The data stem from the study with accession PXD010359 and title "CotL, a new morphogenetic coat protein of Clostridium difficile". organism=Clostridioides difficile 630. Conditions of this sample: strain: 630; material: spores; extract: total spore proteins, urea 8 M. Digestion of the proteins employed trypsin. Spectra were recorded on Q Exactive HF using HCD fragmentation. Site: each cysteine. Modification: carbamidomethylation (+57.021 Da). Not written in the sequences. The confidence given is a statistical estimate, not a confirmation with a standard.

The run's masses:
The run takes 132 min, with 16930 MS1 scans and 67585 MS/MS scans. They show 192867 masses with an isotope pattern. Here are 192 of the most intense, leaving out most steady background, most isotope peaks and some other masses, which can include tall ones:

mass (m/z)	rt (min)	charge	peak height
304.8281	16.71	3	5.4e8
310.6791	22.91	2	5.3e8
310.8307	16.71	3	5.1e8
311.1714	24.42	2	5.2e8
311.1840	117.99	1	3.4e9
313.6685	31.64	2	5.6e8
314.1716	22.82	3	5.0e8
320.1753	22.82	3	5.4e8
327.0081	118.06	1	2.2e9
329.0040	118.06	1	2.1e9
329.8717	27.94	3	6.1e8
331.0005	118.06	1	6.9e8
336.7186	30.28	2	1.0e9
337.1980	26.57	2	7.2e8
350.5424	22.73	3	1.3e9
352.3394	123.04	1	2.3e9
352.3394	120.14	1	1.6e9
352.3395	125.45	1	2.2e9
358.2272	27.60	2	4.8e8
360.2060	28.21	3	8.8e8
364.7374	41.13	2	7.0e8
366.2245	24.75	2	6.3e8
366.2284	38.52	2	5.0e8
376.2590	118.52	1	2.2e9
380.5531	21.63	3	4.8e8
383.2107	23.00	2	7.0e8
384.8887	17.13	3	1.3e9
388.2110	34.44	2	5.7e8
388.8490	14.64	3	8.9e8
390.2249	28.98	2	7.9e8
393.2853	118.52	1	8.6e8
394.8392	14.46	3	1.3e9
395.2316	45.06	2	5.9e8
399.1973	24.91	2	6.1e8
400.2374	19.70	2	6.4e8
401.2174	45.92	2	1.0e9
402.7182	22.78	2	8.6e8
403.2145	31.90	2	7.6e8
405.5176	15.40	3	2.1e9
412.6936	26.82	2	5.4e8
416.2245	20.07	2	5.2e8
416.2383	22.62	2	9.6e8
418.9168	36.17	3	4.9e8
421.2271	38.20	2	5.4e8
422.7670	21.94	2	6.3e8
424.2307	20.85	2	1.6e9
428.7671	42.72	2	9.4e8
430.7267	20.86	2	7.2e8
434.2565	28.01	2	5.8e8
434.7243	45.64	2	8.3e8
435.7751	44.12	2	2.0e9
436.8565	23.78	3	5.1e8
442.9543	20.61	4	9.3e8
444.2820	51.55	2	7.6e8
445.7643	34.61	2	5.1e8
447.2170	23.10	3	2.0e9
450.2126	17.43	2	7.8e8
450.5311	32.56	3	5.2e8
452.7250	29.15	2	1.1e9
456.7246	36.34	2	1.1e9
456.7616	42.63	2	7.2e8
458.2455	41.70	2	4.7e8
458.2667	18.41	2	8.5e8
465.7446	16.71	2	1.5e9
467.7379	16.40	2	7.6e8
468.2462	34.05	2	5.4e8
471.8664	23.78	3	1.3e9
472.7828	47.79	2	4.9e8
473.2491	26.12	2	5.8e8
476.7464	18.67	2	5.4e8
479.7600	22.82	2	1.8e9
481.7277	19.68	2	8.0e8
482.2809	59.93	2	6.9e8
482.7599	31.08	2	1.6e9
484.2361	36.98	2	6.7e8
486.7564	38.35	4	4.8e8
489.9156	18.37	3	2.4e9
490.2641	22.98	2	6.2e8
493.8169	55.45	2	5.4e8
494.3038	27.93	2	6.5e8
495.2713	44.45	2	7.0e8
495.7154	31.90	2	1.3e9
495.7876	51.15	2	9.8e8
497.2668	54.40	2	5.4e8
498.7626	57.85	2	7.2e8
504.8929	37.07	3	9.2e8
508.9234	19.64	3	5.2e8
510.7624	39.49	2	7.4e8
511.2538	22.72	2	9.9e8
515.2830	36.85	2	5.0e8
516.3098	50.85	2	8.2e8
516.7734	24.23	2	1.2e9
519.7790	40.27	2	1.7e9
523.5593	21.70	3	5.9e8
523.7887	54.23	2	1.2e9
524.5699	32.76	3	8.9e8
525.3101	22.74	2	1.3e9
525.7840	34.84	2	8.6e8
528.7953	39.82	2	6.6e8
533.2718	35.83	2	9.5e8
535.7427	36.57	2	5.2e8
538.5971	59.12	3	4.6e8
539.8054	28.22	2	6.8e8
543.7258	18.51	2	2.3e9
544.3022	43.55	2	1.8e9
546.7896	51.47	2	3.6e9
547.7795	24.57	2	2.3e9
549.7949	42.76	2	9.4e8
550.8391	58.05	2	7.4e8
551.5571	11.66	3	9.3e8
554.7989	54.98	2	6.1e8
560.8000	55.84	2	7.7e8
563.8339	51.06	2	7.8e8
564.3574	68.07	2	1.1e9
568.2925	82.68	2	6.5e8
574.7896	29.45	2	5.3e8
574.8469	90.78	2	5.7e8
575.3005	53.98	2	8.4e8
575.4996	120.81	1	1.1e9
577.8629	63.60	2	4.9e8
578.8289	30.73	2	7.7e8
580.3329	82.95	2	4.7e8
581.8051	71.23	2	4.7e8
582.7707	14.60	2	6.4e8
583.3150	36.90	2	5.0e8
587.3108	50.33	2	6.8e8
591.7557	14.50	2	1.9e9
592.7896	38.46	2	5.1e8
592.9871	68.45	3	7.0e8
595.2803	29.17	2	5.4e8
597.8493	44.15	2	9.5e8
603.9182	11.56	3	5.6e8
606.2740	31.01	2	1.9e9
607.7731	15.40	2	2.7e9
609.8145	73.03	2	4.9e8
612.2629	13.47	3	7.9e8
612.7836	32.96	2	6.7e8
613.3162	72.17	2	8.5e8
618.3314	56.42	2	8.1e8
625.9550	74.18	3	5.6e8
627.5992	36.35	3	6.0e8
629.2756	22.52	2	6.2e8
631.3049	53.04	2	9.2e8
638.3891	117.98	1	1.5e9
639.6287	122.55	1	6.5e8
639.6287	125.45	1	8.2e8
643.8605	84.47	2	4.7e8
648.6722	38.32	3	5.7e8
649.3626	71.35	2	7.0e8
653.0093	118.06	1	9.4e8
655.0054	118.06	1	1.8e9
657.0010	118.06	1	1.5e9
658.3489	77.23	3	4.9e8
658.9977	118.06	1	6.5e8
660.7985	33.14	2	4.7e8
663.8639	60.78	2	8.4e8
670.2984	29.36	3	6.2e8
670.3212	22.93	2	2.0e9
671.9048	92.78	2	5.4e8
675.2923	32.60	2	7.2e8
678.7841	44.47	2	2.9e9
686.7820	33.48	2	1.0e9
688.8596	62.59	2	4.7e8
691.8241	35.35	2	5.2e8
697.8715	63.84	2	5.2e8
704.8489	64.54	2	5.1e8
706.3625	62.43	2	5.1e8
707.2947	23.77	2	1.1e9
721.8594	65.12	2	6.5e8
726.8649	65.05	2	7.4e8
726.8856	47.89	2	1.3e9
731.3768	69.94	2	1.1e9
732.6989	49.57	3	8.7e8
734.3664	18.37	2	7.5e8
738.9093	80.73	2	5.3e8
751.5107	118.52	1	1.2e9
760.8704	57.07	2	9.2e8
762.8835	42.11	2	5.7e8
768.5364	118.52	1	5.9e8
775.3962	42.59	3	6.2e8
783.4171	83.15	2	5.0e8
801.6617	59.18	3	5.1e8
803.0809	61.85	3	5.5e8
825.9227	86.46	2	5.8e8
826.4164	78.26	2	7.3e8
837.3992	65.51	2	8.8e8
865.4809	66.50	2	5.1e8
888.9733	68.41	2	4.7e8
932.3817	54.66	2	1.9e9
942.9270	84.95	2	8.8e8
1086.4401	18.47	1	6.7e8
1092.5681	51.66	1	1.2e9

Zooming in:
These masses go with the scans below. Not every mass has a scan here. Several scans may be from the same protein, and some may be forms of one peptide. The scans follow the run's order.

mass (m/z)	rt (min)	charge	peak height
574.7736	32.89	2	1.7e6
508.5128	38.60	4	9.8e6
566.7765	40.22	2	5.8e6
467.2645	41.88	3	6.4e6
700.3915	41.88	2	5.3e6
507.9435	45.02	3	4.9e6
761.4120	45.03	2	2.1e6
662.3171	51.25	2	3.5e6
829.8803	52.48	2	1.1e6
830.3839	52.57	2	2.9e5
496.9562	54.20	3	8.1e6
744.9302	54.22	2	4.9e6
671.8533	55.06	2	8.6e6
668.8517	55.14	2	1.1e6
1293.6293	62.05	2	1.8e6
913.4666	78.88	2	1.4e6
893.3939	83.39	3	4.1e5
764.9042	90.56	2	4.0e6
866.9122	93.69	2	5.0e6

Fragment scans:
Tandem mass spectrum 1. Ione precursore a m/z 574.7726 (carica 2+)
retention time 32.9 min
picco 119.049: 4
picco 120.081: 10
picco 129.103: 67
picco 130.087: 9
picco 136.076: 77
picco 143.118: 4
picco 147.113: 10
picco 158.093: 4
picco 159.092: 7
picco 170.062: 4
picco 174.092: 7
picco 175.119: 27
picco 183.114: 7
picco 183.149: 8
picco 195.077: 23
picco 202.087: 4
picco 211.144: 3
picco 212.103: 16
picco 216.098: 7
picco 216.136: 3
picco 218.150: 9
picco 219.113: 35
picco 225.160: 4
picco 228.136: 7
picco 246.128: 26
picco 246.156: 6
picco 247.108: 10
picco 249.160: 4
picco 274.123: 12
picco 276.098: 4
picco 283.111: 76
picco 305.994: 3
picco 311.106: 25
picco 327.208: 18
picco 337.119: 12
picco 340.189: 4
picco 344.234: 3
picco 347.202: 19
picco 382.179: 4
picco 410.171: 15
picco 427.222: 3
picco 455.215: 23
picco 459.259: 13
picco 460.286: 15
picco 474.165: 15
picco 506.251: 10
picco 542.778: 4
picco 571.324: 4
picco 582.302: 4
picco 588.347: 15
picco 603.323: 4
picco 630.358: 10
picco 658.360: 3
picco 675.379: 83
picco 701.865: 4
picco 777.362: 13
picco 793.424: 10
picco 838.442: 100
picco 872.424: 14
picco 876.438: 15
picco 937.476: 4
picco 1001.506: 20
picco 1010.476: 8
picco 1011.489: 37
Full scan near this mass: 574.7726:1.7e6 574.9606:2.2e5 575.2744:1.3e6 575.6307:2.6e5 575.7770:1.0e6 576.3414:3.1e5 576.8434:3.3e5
Best match: M(+15.99)YYSQITAR
Probability correct: 99%
Matched peaks: {"y1": 175.119, "y2": 246.156, "y3": 347.202, "y4": 460.286, "y5": 588.347, "y6": 675.379, "y7": 838.442, "y8": 1001.506, "b2": 311.106, "b3": 474.165, "y1-NH3": 158.093, "y5-NH3": 571.324, "b2-CH4SO": 247.108, "b3-CH4SO": 410.171, "a2": 283.111, "prec-CH4SO++": 542.778, "SQ internal": 216.098, "imm. Y": 136.076}

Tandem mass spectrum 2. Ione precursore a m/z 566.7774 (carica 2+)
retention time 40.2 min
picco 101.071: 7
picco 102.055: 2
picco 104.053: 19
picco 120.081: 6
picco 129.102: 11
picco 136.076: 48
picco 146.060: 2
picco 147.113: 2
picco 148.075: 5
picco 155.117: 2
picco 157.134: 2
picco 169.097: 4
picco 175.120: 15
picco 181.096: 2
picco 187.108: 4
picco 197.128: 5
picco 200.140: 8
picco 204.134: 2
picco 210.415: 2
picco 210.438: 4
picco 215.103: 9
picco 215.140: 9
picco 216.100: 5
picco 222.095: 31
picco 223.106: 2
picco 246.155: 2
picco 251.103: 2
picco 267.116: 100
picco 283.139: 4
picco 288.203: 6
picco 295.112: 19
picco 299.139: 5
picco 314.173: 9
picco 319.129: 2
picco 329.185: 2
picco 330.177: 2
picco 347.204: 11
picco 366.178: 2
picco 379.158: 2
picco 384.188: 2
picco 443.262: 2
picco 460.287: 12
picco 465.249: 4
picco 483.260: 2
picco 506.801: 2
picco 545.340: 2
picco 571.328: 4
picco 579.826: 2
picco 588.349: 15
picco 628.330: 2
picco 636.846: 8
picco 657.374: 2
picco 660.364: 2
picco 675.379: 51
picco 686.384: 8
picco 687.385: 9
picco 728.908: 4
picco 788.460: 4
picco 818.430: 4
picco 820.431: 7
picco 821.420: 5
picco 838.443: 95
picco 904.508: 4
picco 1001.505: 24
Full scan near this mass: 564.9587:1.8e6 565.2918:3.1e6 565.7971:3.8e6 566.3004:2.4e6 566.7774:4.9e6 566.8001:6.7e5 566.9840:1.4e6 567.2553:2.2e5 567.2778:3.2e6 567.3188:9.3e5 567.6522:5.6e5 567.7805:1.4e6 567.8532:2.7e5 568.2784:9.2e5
Relative to scan 1, this peptide measures about 15.99 Da lighter. Shared peaks include that scan's y1, y2, y3, y4, y5, y6, y7 and y8. Shifted by that mass: that scan's b2 to 295.112.
Best match: MYYSQITAR
Probability correct: 99%
Matched peaks: {"y1": 175.120, "y2": 246.155, "y3": 347.204, "y4": 460.287, "y5": 588.349, "y6": 675.379, "y7": 838.443, "y8": 1001.505, "b2": 295.112, "y3-NH3": 330.177, "y4-NH3": 443.262, "y6-H2O": 657.374, "y6-H2O++": 329.185, "y7-H2O": 820.431, "y7-NH3": 821.420, "a2": 267.116, "IT-H2O internal": 197.128, "IT internal": 215.140, "SQ internal": 216.100, "YS-CO internal": 223.106, "YS internal": 251.103, "imm. Q": 101.071, "imm. M": 104.053, "imm. Y": 136.076}

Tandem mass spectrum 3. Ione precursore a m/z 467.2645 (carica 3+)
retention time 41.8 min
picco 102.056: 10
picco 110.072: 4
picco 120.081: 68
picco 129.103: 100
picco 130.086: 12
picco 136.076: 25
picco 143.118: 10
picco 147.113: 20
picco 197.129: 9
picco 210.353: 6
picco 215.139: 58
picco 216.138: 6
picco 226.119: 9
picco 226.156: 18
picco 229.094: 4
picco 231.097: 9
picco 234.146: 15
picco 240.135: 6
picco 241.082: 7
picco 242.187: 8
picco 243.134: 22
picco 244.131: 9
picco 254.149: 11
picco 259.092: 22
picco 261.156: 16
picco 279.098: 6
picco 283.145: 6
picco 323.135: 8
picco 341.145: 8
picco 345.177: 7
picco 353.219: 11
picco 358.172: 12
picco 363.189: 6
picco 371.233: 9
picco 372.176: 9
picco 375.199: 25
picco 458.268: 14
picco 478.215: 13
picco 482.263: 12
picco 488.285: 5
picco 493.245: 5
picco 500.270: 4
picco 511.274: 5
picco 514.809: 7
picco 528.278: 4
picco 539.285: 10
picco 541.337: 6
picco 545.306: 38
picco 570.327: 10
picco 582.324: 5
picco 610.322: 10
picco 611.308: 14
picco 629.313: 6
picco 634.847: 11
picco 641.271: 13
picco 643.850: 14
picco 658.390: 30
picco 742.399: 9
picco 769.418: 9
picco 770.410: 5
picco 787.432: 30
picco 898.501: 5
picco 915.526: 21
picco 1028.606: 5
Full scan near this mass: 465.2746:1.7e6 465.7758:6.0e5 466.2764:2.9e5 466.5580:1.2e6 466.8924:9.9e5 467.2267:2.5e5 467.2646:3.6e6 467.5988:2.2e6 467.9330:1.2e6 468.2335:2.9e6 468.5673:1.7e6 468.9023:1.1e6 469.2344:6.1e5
Best match: IEEIKEIGINNK
Probability correct: 99%
Matched peaks: {"y1": 147.113, "y2": 261.156, "y3": 375.199, "y4": 488.285, "y5": 545.306, "y6": 658.390, "y7": 787.432, "y8": 915.526, "y8++": 458.268, "y9": 1028.606, "y9++": 514.809, "y11++": 643.850, "b2": 243.134, "b3": 372.176, "b6": 742.399, "y1-H2O": 129.103, "y1-NH3": 130.086, "y2-NH3": 244.131, "y3-NH3": 358.172, "y5-NH3": 528.278, "y7-H2O": 769.418, "y7-NH3": 770.410, "y8-NH3": 898.501, "y11-H2O++": 634.847, "b6-NH3++": 363.189, "a2": 215.139, "NN internal": 229.094, "EE-CO internal": 231.097, "EE-H2O internal": 241.082, "IK internal": 242.187, "EE internal": 259.092, "EEIK internal": 500.270, "imm. E": 102.056}

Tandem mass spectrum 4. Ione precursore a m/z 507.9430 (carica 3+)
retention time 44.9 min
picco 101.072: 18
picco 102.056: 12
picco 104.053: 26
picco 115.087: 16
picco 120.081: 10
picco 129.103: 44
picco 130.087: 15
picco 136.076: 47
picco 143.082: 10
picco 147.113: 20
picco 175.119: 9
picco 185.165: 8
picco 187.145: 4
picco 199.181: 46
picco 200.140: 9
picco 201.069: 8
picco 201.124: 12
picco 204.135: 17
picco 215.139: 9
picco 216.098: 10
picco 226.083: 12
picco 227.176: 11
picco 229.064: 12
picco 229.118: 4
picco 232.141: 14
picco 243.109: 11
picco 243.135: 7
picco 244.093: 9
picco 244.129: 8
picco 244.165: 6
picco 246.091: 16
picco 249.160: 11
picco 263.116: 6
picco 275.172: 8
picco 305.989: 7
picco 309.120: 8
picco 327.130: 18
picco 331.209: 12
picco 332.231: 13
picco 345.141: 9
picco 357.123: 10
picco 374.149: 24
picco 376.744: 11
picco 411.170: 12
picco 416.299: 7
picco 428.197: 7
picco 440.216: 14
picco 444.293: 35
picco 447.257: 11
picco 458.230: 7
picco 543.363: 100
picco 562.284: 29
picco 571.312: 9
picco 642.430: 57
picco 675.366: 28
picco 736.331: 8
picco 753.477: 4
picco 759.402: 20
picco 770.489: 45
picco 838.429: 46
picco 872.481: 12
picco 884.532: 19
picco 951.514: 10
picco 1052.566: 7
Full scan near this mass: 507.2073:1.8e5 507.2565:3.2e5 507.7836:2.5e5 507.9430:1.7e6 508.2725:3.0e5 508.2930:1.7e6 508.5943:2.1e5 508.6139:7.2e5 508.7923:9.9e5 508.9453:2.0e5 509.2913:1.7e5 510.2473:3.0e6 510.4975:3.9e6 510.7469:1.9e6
Best match: IIENTLYIDDKGK
Probability correct: 99%
Matched peaks: {"y1": 147.113, "y2": 204.135, "y3": 332.231, "y4": 447.257, "y5": 562.284, "y6": 675.366, "y7": 838.429, "y8": 951.514, "y9": 1052.566, "b2": 227.176, "b5": 571.312, "y1-H2O": 129.103, "y1-NH3": 130.087, "a2": 199.181, "ENT-H2O internal": 327.130, "ENT internal": 345.141, "imm. E": 102.056, "imm. Y": 136.076}
Looks chimeric with: MNQVVLVGR (2+, m/z 508.29): y1 175.119, y2 232.141, b2 246.091, y3 331.209, b3 374.149, y4 444.293, y5 543.363, y6 642.430, y7 770.489, y8 884.532

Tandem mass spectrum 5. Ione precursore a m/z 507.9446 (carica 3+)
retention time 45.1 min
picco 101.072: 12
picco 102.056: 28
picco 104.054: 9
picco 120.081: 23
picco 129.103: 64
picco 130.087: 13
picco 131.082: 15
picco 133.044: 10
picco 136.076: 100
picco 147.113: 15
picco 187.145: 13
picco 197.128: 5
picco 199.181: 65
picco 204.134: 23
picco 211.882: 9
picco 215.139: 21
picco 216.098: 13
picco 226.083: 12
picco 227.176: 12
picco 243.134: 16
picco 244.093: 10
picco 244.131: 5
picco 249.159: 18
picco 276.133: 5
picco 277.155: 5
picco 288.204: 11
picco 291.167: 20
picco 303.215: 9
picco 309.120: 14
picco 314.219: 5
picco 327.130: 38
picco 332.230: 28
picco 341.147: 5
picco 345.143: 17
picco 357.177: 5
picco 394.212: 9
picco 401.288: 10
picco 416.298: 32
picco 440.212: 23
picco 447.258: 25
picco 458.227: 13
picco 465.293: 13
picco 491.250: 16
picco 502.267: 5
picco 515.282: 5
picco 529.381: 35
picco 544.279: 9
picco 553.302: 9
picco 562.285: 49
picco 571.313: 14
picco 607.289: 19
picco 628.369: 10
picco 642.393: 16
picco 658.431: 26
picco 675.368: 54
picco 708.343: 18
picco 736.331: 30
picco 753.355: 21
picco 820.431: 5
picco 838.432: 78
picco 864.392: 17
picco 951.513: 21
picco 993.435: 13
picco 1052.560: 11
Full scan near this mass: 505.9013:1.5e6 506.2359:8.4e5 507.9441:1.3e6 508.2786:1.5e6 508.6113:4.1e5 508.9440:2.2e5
The same precursor as scan 4 and at about the same time. Recurring here: that scan's y2, y3, y4, y5, y6, y7, y8 and y9.
Best match: IIENTLYIDDKGK
Probability correct: 99%
Matched peaks: {"y1": 147.113, "y2": 204.134, "y3": 332.230, "y4": 447.258, "y5": 562.285, "y6": 675.368, "y7": 838.432, "y8": 951.513, "y9": 1052.560, "b2": 227.176, "b5": 571.313, "y1-H2O": 129.103, "y1-NH3": 130.087, "y3-H2O": 314.219, "y5-H2O": 544.279, "y7-H2O": 820.431, "b5-H2O": 553.302, "a2": 199.181, "prec-NH3+++": 502.267, "TL-CO internal": 187.145, "TL-H2O internal": 197.128, "TL internal": 215.139, "NT internal": 216.098, "EN-H2O internal": 226.083, "IE internal": 243.134, "EN internal": 244.093, "DK internal": 244.131, "LY-CO internal": 249.159, "LY internal": 277.155, "ENT-H2O internal": 327.130, "ENT internal": 345.143, "IEN internal": 357.177, "IENT internal": 458.227, "imm. E": 102.056, "imm. Y": 136.076}

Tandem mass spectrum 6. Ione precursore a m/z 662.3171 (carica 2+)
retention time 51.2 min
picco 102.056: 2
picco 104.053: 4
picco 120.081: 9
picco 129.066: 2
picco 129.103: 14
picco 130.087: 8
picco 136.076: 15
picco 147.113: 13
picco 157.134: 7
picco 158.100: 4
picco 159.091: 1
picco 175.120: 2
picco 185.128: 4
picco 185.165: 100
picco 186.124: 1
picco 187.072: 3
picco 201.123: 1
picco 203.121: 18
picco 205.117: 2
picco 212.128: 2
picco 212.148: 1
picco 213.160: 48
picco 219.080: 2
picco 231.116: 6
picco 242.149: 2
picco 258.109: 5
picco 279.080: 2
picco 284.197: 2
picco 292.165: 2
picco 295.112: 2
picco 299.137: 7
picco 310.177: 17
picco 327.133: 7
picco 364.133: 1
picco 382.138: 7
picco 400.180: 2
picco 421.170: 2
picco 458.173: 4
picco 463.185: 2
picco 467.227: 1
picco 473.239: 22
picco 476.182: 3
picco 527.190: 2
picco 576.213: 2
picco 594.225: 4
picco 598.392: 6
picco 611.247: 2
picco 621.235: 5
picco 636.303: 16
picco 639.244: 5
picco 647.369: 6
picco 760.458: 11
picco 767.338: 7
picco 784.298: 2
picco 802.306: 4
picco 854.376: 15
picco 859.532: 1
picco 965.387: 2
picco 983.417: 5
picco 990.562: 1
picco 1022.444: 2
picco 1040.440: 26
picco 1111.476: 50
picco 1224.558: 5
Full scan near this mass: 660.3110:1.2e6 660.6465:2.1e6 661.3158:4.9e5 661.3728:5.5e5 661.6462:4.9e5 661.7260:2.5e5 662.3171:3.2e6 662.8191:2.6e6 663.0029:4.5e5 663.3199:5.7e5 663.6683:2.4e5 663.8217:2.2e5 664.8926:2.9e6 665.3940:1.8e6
Best match: VLAGESMYYYK
Probability correct: 99%
Matched peaks: {"y1": 147.113, "y2": 310.177, "y3": 473.239, "y4": 636.303, "y5": 767.338, "y6": 854.376, "y7": 983.417, "y8": 1040.440, "y9": 1111.476, "y10": 1224.558, "b2": 213.160, "b3": 284.197, "y1-H2O": 129.103, "y1-NH3": 130.087, "y2-H2O": 292.165, "a2": 185.165, "AG internal": 129.066, "LA-CO internal": 157.134, "LA internal": 185.128, "GE internal": 187.072, "SM internal": 219.080, "LAG internal": 242.149, "AGE internal": 258.109, "MY internal": 295.112, "YY-CO internal": 299.137, "YY internal": 327.133, "MYY internal": 458.173, "MYYY internal": 621.235, "imm. E": 102.056, "imm. M": 104.053, "imm. Y": 136.076}

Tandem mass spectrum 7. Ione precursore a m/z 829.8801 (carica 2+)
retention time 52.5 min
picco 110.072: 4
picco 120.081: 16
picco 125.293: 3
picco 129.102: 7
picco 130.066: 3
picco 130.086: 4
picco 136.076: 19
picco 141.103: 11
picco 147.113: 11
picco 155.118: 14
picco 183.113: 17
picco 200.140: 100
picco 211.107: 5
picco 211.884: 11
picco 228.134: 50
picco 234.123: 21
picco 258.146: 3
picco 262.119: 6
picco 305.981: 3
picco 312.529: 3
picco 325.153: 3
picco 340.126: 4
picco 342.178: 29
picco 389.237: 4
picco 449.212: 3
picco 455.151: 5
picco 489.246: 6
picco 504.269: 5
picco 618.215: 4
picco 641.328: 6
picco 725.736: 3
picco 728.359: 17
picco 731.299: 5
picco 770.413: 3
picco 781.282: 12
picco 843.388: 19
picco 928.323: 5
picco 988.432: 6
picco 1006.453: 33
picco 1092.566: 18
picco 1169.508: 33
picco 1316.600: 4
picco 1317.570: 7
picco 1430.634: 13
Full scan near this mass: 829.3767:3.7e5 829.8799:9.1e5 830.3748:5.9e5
Best match: NINFYYDSHDIEK at M+1
Probability correct: 99%
Matched peaks: {"y1": 147.113, "y3": 389.237, "y4": 504.269, "y5": 641.328, "y6": 728.359, "y7": 843.388, "y8": 1006.453, "y9": 1169.508, "y10": 1316.600, "y11": 1430.634, "b2": 228.134, "b3": 342.178, "b4": 489.246, "y1-H2O": 129.102, "y1-NH3": 130.086, "y2-H2O": 258.146, "y8-H2O": 988.432, "b2-NH3": 211.107, "b3-NH3": 325.153, "a2": 200.140, "NF-CO internal": 234.123, "NF internal": 262.119, "DSH internal": 340.126, "DSHD internal": 455.151, "imm. H": 110.072, "imm. F": 120.081, "imm. Y": 136.076}

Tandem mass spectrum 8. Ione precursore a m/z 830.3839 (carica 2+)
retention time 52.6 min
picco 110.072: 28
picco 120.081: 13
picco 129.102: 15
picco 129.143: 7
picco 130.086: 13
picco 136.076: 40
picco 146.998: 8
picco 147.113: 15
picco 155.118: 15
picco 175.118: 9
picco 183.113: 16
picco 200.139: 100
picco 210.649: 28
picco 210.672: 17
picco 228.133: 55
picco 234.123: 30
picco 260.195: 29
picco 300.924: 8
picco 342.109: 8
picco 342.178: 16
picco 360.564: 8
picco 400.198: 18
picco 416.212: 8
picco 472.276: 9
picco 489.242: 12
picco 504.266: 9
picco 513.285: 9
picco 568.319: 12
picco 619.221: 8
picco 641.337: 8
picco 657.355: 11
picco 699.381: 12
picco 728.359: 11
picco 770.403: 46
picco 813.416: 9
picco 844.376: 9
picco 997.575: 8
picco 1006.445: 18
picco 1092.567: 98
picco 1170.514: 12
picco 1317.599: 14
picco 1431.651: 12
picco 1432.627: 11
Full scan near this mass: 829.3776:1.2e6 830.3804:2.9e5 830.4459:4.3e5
Best match: NINFYYDSHDIEK at M+2
Probability correct: 98%
Matched peaks: {"y1": 147.113, "y4": 504.266, "y5": 641.337, "y6": 728.359, "y8": 1006.445, "b2": 228.133, "b3": 342.178, "b4": 489.242, "y1-H2O": 129.102, "y1-NH3": 130.086, "a2": 200.139, "imm. H": 110.072, "imm. F": 120.081, "imm. Y": 136.076}

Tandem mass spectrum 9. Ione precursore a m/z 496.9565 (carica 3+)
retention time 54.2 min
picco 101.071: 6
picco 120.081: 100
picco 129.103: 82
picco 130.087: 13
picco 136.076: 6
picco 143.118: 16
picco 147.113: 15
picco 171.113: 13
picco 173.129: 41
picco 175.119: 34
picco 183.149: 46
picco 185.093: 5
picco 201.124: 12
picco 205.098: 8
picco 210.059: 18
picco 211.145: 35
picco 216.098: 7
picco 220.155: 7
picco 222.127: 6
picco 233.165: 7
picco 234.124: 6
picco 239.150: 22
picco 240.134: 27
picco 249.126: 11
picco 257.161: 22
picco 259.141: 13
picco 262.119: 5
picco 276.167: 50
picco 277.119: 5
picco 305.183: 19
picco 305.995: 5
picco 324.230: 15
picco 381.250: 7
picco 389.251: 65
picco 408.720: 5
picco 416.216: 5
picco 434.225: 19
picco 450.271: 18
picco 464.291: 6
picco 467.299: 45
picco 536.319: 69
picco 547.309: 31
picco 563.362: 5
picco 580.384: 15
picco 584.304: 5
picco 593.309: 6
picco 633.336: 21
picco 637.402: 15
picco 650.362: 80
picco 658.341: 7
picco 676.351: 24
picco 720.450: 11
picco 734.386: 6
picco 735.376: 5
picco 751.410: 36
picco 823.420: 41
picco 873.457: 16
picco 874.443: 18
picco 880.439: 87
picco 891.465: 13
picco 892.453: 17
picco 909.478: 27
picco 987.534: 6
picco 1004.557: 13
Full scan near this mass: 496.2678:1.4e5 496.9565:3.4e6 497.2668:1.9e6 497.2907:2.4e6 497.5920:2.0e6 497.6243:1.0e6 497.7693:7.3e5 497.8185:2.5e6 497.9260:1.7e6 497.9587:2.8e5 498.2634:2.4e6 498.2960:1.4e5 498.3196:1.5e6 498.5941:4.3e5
Best match: KQPIIGTTNFITR
Probability correct: 99%
Matched peaks: {"y1": 175.119, "y2": 276.167, "y3": 389.251, "y4": 536.319, "y5": 650.362, "y6": 751.410, "y8": 909.478, "b2": 257.161, "b4": 467.299, "b5": 580.384, "b6": 637.402, "y2-NH3": 259.141, "y5-NH3": 633.336, "y6-NH3": 734.386, "y8-H2O": 891.465, "y8-NH3": 892.453, "y9-H2O": 1004.557, "b2-H2O": 239.150, "b2-NH3": 240.134, "b2-H2O++": 120.081, "b4-NH3": 450.271, "IG-CO internal": 143.118, "IG internal": 171.113, "PI-CO internal": 183.149, "PI internal": 211.145, "TN internal": 216.098, "NF-CO internal": 234.124, "NF internal": 262.119, "PII internal": 324.230, "PIIG internal": 381.250, "imm. Q": 101.071}

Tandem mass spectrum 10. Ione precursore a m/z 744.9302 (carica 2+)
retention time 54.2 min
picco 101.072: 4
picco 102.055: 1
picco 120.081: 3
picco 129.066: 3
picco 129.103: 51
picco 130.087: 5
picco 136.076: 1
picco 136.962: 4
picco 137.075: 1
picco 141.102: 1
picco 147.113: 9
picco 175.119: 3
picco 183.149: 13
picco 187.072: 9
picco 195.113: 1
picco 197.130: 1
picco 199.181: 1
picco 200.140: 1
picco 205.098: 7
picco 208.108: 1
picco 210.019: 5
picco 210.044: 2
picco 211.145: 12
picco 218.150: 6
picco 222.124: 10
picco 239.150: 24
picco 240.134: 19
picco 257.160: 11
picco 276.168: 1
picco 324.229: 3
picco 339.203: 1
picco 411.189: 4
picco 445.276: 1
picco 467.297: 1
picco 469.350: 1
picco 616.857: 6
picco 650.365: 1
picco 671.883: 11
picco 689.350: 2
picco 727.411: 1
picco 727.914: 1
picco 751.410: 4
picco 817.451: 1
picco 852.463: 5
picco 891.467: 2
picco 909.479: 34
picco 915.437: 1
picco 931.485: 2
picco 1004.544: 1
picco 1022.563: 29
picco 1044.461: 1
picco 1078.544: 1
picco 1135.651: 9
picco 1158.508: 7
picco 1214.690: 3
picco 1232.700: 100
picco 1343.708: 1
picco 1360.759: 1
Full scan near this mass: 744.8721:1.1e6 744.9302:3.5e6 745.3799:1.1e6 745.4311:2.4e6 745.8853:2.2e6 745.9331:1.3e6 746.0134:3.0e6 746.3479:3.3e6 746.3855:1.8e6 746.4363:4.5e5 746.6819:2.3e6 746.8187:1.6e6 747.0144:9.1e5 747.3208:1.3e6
The same neutral mass as scan 9, in a different charge state and at about the same time. Shared peaks include scan 9's b2, b4, y1, y2, y5, y6 and y8.
Best match: KQPIIGTTNFITR
Probability correct: 99%
Matched peaks: {"y1": 175.119, "y2": 276.168, "y5": 650.365, "y6": 751.410, "y7": 852.463, "y8": 909.479, "y9": 1022.563, "y10": 1135.651, "y11": 1232.700, "y11++": 616.857, "y12": 1360.759, "b2": 257.160, "b4": 467.297, "y8-H2O": 891.467, "y9-H2O": 1004.544, "y11-H2O": 1214.690, "y12-H2O++": 671.883, "b2-H2O": 239.150, "b2-NH3": 240.134, "PI-CO internal": 183.149, "PI internal": 211.145, "PII internal": 324.229, "QPI internal": 339.203, "imm. Q": 101.072, "imm. F": 120.081}

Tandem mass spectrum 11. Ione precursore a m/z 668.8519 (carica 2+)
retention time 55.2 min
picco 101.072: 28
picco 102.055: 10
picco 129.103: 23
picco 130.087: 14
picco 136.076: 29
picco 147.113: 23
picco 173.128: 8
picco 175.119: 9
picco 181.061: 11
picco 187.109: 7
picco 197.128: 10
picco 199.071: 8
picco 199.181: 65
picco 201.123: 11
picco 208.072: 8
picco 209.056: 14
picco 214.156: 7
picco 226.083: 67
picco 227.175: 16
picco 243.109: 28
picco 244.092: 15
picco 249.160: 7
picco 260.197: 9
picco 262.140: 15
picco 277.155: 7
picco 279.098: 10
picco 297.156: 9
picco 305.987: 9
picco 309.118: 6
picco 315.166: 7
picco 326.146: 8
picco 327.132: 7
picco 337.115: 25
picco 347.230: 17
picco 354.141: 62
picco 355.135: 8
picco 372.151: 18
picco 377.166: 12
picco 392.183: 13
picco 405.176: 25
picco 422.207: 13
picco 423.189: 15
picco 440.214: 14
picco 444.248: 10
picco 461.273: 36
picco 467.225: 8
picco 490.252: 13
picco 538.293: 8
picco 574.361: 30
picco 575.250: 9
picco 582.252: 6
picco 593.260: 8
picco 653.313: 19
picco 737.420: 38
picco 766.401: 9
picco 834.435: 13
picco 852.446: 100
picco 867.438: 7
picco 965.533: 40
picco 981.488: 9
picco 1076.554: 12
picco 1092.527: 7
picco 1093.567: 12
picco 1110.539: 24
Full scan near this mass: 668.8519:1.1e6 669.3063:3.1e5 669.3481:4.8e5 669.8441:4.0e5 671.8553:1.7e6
Compared with scan 4, this peptide measures about 185.12 Da lighter. Recurring here: that scan's b2 and y1. Shifted by that mass: that scan's y4 to 262.140 (y2 here), y5 to 377.166 (y3 here), y6 to 490.252 (y4 here), y7 to 653.313 (y5 here), y8 to 766.401 (y6 here).
Best match: IIENTLYIDDK
Probability correct: 99%
Matched peaks: {"y1": 147.113, "y2": 262.140, "y3": 377.166, "y4": 490.252, "y5": 653.313, "y6": 766.401, "y7": 867.438, "y8": 981.488, "y9": 1110.539, "b2": 227.175, "y1-H2O": 129.103, "y1-NH3": 130.087, "y9-H2O": 1092.527, "a2": 199.181, "YID internal": 392.183, "imm. E": 102.055, "imm. Y": 136.076}
Looks chimeric with: ENQIDYINSIK (2+, m/z 668.84): b2 244.092, y2 260.197, y3 347.230, b3 372.151, y4 461.273, y6 737.420, y7 852.446, y8 965.533

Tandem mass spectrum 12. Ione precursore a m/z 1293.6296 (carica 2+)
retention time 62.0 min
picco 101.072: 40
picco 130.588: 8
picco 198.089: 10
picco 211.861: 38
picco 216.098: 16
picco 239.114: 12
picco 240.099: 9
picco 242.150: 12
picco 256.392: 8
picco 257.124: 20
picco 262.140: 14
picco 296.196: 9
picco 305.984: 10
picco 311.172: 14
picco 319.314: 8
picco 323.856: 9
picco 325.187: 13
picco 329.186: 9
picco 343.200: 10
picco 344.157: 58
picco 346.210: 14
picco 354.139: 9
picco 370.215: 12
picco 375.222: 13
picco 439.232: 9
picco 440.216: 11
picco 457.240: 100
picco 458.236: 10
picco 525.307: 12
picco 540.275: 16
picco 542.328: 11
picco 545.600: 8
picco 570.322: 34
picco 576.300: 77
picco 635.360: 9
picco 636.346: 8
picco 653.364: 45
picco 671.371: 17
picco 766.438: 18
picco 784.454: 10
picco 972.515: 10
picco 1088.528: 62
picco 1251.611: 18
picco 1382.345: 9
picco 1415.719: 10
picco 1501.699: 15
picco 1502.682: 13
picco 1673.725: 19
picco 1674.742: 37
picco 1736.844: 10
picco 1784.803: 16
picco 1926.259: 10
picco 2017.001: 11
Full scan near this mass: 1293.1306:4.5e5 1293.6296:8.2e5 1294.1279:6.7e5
Best match: ISQQITLQGDSYYGGGNQVSNLDK at M+1
Probability correct: 99%
Matched peaks: {"y2": 262.140, "y3": 375.222, "y5": 576.300, "y11": 1088.528, "y12": 1251.611, "y14": 1501.699, "y16": 1673.725, "b3": 329.186, "b4": 457.240, "b5": 570.322, "b6": 671.371, "b7": 784.454, "y17-NH3": 1784.803, "b3-H2O": 311.172, "b4-H2O": 439.232, "b4-NH3": 440.216, "b6-H2O": 653.364, "b7-H2O": 766.438, "a5": 542.328, "SQ-H2O internal": 198.089, "SQ internal": 216.098, "QI internal": 242.150, "QQ internal": 257.124, "QIT-H2O internal": 325.187, "QIT internal": 343.200, "SQQ internal": 344.157, "imm. Q": 101.072, "y16 isotope": 1674.742}

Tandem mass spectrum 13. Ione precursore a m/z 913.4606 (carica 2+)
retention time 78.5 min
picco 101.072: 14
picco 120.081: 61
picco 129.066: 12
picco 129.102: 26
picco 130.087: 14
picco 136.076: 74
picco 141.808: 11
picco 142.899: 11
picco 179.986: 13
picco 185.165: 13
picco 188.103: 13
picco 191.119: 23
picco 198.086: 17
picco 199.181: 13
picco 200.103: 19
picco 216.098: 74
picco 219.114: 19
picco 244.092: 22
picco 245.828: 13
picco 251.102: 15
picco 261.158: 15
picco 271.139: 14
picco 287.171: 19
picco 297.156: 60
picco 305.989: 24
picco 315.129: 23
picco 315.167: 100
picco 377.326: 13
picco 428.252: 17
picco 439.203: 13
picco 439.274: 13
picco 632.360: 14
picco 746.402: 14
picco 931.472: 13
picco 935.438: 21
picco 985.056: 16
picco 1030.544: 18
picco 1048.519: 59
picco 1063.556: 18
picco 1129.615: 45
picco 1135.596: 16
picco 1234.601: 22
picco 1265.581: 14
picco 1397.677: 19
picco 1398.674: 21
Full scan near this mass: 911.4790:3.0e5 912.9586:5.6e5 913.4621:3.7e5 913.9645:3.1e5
Best match: NTVIYSVLDSTEEINK at M+1
Probability correct: 90%
Matched peaks: {"y2": 261.158, "y8": 935.438, "y9": 1048.519, "y11": 1234.601, "y12": 1397.677, "b2": 216.098, "b3": 315.167, "b4": 428.252, "y1-H2O": 129.102, "y1-NH3": 130.087, "b2-H2O": 198.086, "b3-H2O": 297.156, "a2": 188.103, "a3": 287.171, "YS internal": 251.102, "imm. Y": 136.076, "y12 isotope": 1398.674}

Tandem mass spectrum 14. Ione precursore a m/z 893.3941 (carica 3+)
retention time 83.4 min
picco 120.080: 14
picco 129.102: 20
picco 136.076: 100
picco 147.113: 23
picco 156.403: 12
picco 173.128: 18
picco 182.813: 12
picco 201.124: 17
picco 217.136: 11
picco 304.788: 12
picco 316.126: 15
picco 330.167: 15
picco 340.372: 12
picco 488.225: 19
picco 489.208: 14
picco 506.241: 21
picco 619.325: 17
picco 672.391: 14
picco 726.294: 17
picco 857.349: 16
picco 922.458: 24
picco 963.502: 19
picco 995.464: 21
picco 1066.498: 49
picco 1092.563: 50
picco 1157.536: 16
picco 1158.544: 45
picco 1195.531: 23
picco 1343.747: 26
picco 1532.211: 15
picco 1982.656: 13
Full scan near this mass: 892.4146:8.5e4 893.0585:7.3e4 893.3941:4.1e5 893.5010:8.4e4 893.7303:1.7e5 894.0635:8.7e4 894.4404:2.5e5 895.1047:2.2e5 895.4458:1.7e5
Best match: ANETNNVMLTCYAEADNFIQCAK at M+1
Probability correct: 85%
Matched peaks: {"y1": 147.113, "y4": 506.241, "y5": 619.325, "y8": 995.464, "y9": 1066.498, "y1-H2O": 129.102, "y2-NH3": 201.124, "y4-NH3": 489.208, "b8-NH3": 857.349, "imm. F": 120.080, "imm. Y": 136.076}

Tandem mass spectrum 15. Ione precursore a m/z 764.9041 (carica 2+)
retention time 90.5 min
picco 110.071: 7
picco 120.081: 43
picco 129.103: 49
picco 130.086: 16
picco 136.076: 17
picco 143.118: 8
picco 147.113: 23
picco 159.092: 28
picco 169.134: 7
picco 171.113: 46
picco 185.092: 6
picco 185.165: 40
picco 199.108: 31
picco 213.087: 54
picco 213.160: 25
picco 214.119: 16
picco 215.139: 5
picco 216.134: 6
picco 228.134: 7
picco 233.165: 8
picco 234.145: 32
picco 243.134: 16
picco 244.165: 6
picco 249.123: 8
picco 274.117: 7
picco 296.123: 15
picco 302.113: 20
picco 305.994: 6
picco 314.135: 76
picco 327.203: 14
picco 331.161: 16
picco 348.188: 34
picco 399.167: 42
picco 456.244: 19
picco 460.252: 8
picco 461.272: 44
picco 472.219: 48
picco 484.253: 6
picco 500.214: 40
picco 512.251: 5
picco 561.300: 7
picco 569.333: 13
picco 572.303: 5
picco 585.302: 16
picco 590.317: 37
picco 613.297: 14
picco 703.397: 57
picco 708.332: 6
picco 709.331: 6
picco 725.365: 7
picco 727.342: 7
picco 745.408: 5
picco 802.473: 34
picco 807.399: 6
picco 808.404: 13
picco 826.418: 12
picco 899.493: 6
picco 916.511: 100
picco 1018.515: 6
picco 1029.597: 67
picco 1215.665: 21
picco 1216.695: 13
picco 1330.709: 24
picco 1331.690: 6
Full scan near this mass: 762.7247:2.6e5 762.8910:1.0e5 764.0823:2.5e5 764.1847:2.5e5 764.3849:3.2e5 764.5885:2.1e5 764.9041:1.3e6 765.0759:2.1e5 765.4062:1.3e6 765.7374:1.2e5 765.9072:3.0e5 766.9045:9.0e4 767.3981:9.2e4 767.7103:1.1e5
Best match: TPDWINVLELNSK
Probability correct: 99%
Matched peaks: {"y1": 147.113, "y2": 234.145, "y3": 348.188, "y4": 461.272, "y5": 590.317, "y6": 703.397, "y7": 802.473, "y8": 916.511, "y9": 1029.597, "y10": 1215.665, "y11": 1330.709, "b2": 199.108, "b3": 314.135, "b4": 500.214, "b5": 613.297, "b6": 727.342, "b7": 826.418, "y1-H2O": 129.103, "y1-NH3": 130.086, "y2-H2O": 216.134, "y3-NH3": 331.161, "y5-H2O": 572.303, "y8-NH3": 899.493, "b3-H2O": 296.123, "b6-H2O": 709.331, "b7-H2O": 808.404, "a2": 171.113, "a4": 472.219, "a5": 585.302, "PD-CO internal": 185.092, "VL-CO internal": 185.165, "PD internal": 213.087, "VL internal": 213.160, "NV internal": 214.119, "LE-CO internal": 215.139, "IN internal": 228.134, "LE internal": 243.134, "DW-CO internal": 274.117, "DW internal": 302.113, "INV internal": 327.203, "PDW internal": 399.167, "NVLE internal": 456.244, "PDWI internal": 512.251, "PDWINV internal": 725.365, "imm. W": 159.092}

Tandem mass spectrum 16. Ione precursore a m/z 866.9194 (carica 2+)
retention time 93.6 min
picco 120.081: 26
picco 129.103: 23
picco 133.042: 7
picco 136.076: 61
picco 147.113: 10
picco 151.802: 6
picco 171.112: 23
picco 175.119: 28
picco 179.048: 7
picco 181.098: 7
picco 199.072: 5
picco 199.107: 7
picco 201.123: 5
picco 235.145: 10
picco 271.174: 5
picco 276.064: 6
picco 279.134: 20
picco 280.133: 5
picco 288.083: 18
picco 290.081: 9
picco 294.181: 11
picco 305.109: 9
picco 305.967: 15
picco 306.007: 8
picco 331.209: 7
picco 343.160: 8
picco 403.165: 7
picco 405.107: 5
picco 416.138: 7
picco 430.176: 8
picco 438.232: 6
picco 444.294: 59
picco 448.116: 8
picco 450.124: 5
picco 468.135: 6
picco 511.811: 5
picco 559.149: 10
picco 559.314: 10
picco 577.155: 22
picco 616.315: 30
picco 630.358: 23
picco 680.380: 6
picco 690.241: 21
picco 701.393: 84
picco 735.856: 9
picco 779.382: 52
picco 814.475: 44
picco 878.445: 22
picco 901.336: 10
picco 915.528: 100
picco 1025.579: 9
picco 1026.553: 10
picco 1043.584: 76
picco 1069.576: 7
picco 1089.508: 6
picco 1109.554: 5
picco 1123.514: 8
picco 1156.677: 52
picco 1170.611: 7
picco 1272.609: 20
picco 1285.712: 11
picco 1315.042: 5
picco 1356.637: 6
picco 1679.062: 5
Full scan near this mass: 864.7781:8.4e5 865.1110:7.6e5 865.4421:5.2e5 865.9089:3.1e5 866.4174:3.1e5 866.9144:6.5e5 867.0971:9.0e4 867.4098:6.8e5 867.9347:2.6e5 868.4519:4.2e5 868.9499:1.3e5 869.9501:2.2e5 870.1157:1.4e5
Best match: no peptide assigned

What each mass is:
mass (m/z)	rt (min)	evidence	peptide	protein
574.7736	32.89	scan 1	M(+15.99)YYSQITAR	Rhamnogalacturonase A/B/Epimerase-like pectate lyase domain-containing protein (Q184L3)
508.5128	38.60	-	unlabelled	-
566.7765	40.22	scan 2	MYYSQITAR	Rhamnogalacturonase A/B/Epimerase-like pectate lyase domain-containing protein (Q184L3)
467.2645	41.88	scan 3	IEEIKEIGINNK	Rhamnogalacturonase A/B/Epimerase-like pectate lyase domain-containing protein (Q184L3)
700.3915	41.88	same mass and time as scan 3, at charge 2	IEEIKEIGINNK	Rhamnogalacturonase A/B/Epimerase-like pectate lyase domain-containing protein (Q184L3)
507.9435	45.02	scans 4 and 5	IIENTLYIDDKGK	Rhamnogalacturonase A/B/Epimerase-like pectate lyase domain-containing protein (Q184L3)
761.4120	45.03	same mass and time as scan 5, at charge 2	IIENTLYIDDKGK	Rhamnogalacturonase A/B/Epimerase-like pectate lyase domain-containing protein (Q184L3)
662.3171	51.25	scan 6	VLAGESMYYYK	Rhamnogalacturonase A/B/Epimerase-like pectate lyase domain-containing protein (Q184L3)
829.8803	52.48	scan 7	NINFYYDSHDIEK at M+1	Rhamnogalacturonase A/B/Epimerase-like pectate lyase domain-containing protein (Q184L3)
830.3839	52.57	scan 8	NINFYYDSHDIEK at M+2	Rhamnogalacturonase A/B/Epimerase-like pectate lyase domain-containing protein (Q184L3)
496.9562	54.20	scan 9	KQPIIGTTNFITR	Rhamnogalacturonase A/B/Epimerase-like pectate lyase domain-containing protein (Q184L3)
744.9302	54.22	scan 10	KQPIIGTTNFITR	Rhamnogalacturonase A/B/Epimerase-like pectate lyase domain-containing protein (Q184L3)
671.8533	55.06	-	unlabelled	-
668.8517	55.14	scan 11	IIENTLYIDDK	Rhamnogalacturonase A/B/Epimerase-like pectate lyase domain-containing protein (Q184L3)
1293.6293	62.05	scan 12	ISQQITLQGDSYYGGGNQVSNLDK at M+1	Rhamnogalacturonase A/B/Epimerase-like pectate lyase domain-containing protein (Q184L3)
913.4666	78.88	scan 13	NTVIYSVLDSTEEINK at M+1	Rhamnogalacturonase A/B/Epimerase-like pectate lyase domain-containing protein (Q184L3)
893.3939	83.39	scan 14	ANETNNVMLTCYAEADNFIQCAK at M+1	Rhamnogalacturonase A/B/Epimerase-like pectate lyase domain-containing protein (Q184L3)
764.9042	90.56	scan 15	TPDWINVLELNSK	Rhamnogalacturonase A/B/Epimerase-like pectate lyase domain-containing protein (Q184L3)
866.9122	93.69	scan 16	unlabelled	-

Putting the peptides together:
- Scans 1, 2, 3, 4, 5, 6, 7, 8, 9, 10, 11, 12, 13, 14 and 15: 11 peptides of Rhamnogalacturonase A/B/Epimerase-like pectate lyase domain-containing protein (CD630_30240, Q184L3). These scans cover residues 7-19, 61-97, 116-128, 215-226, 251-259, 324-346, 384-396, 406-421 and 434-444 of its 448 residues.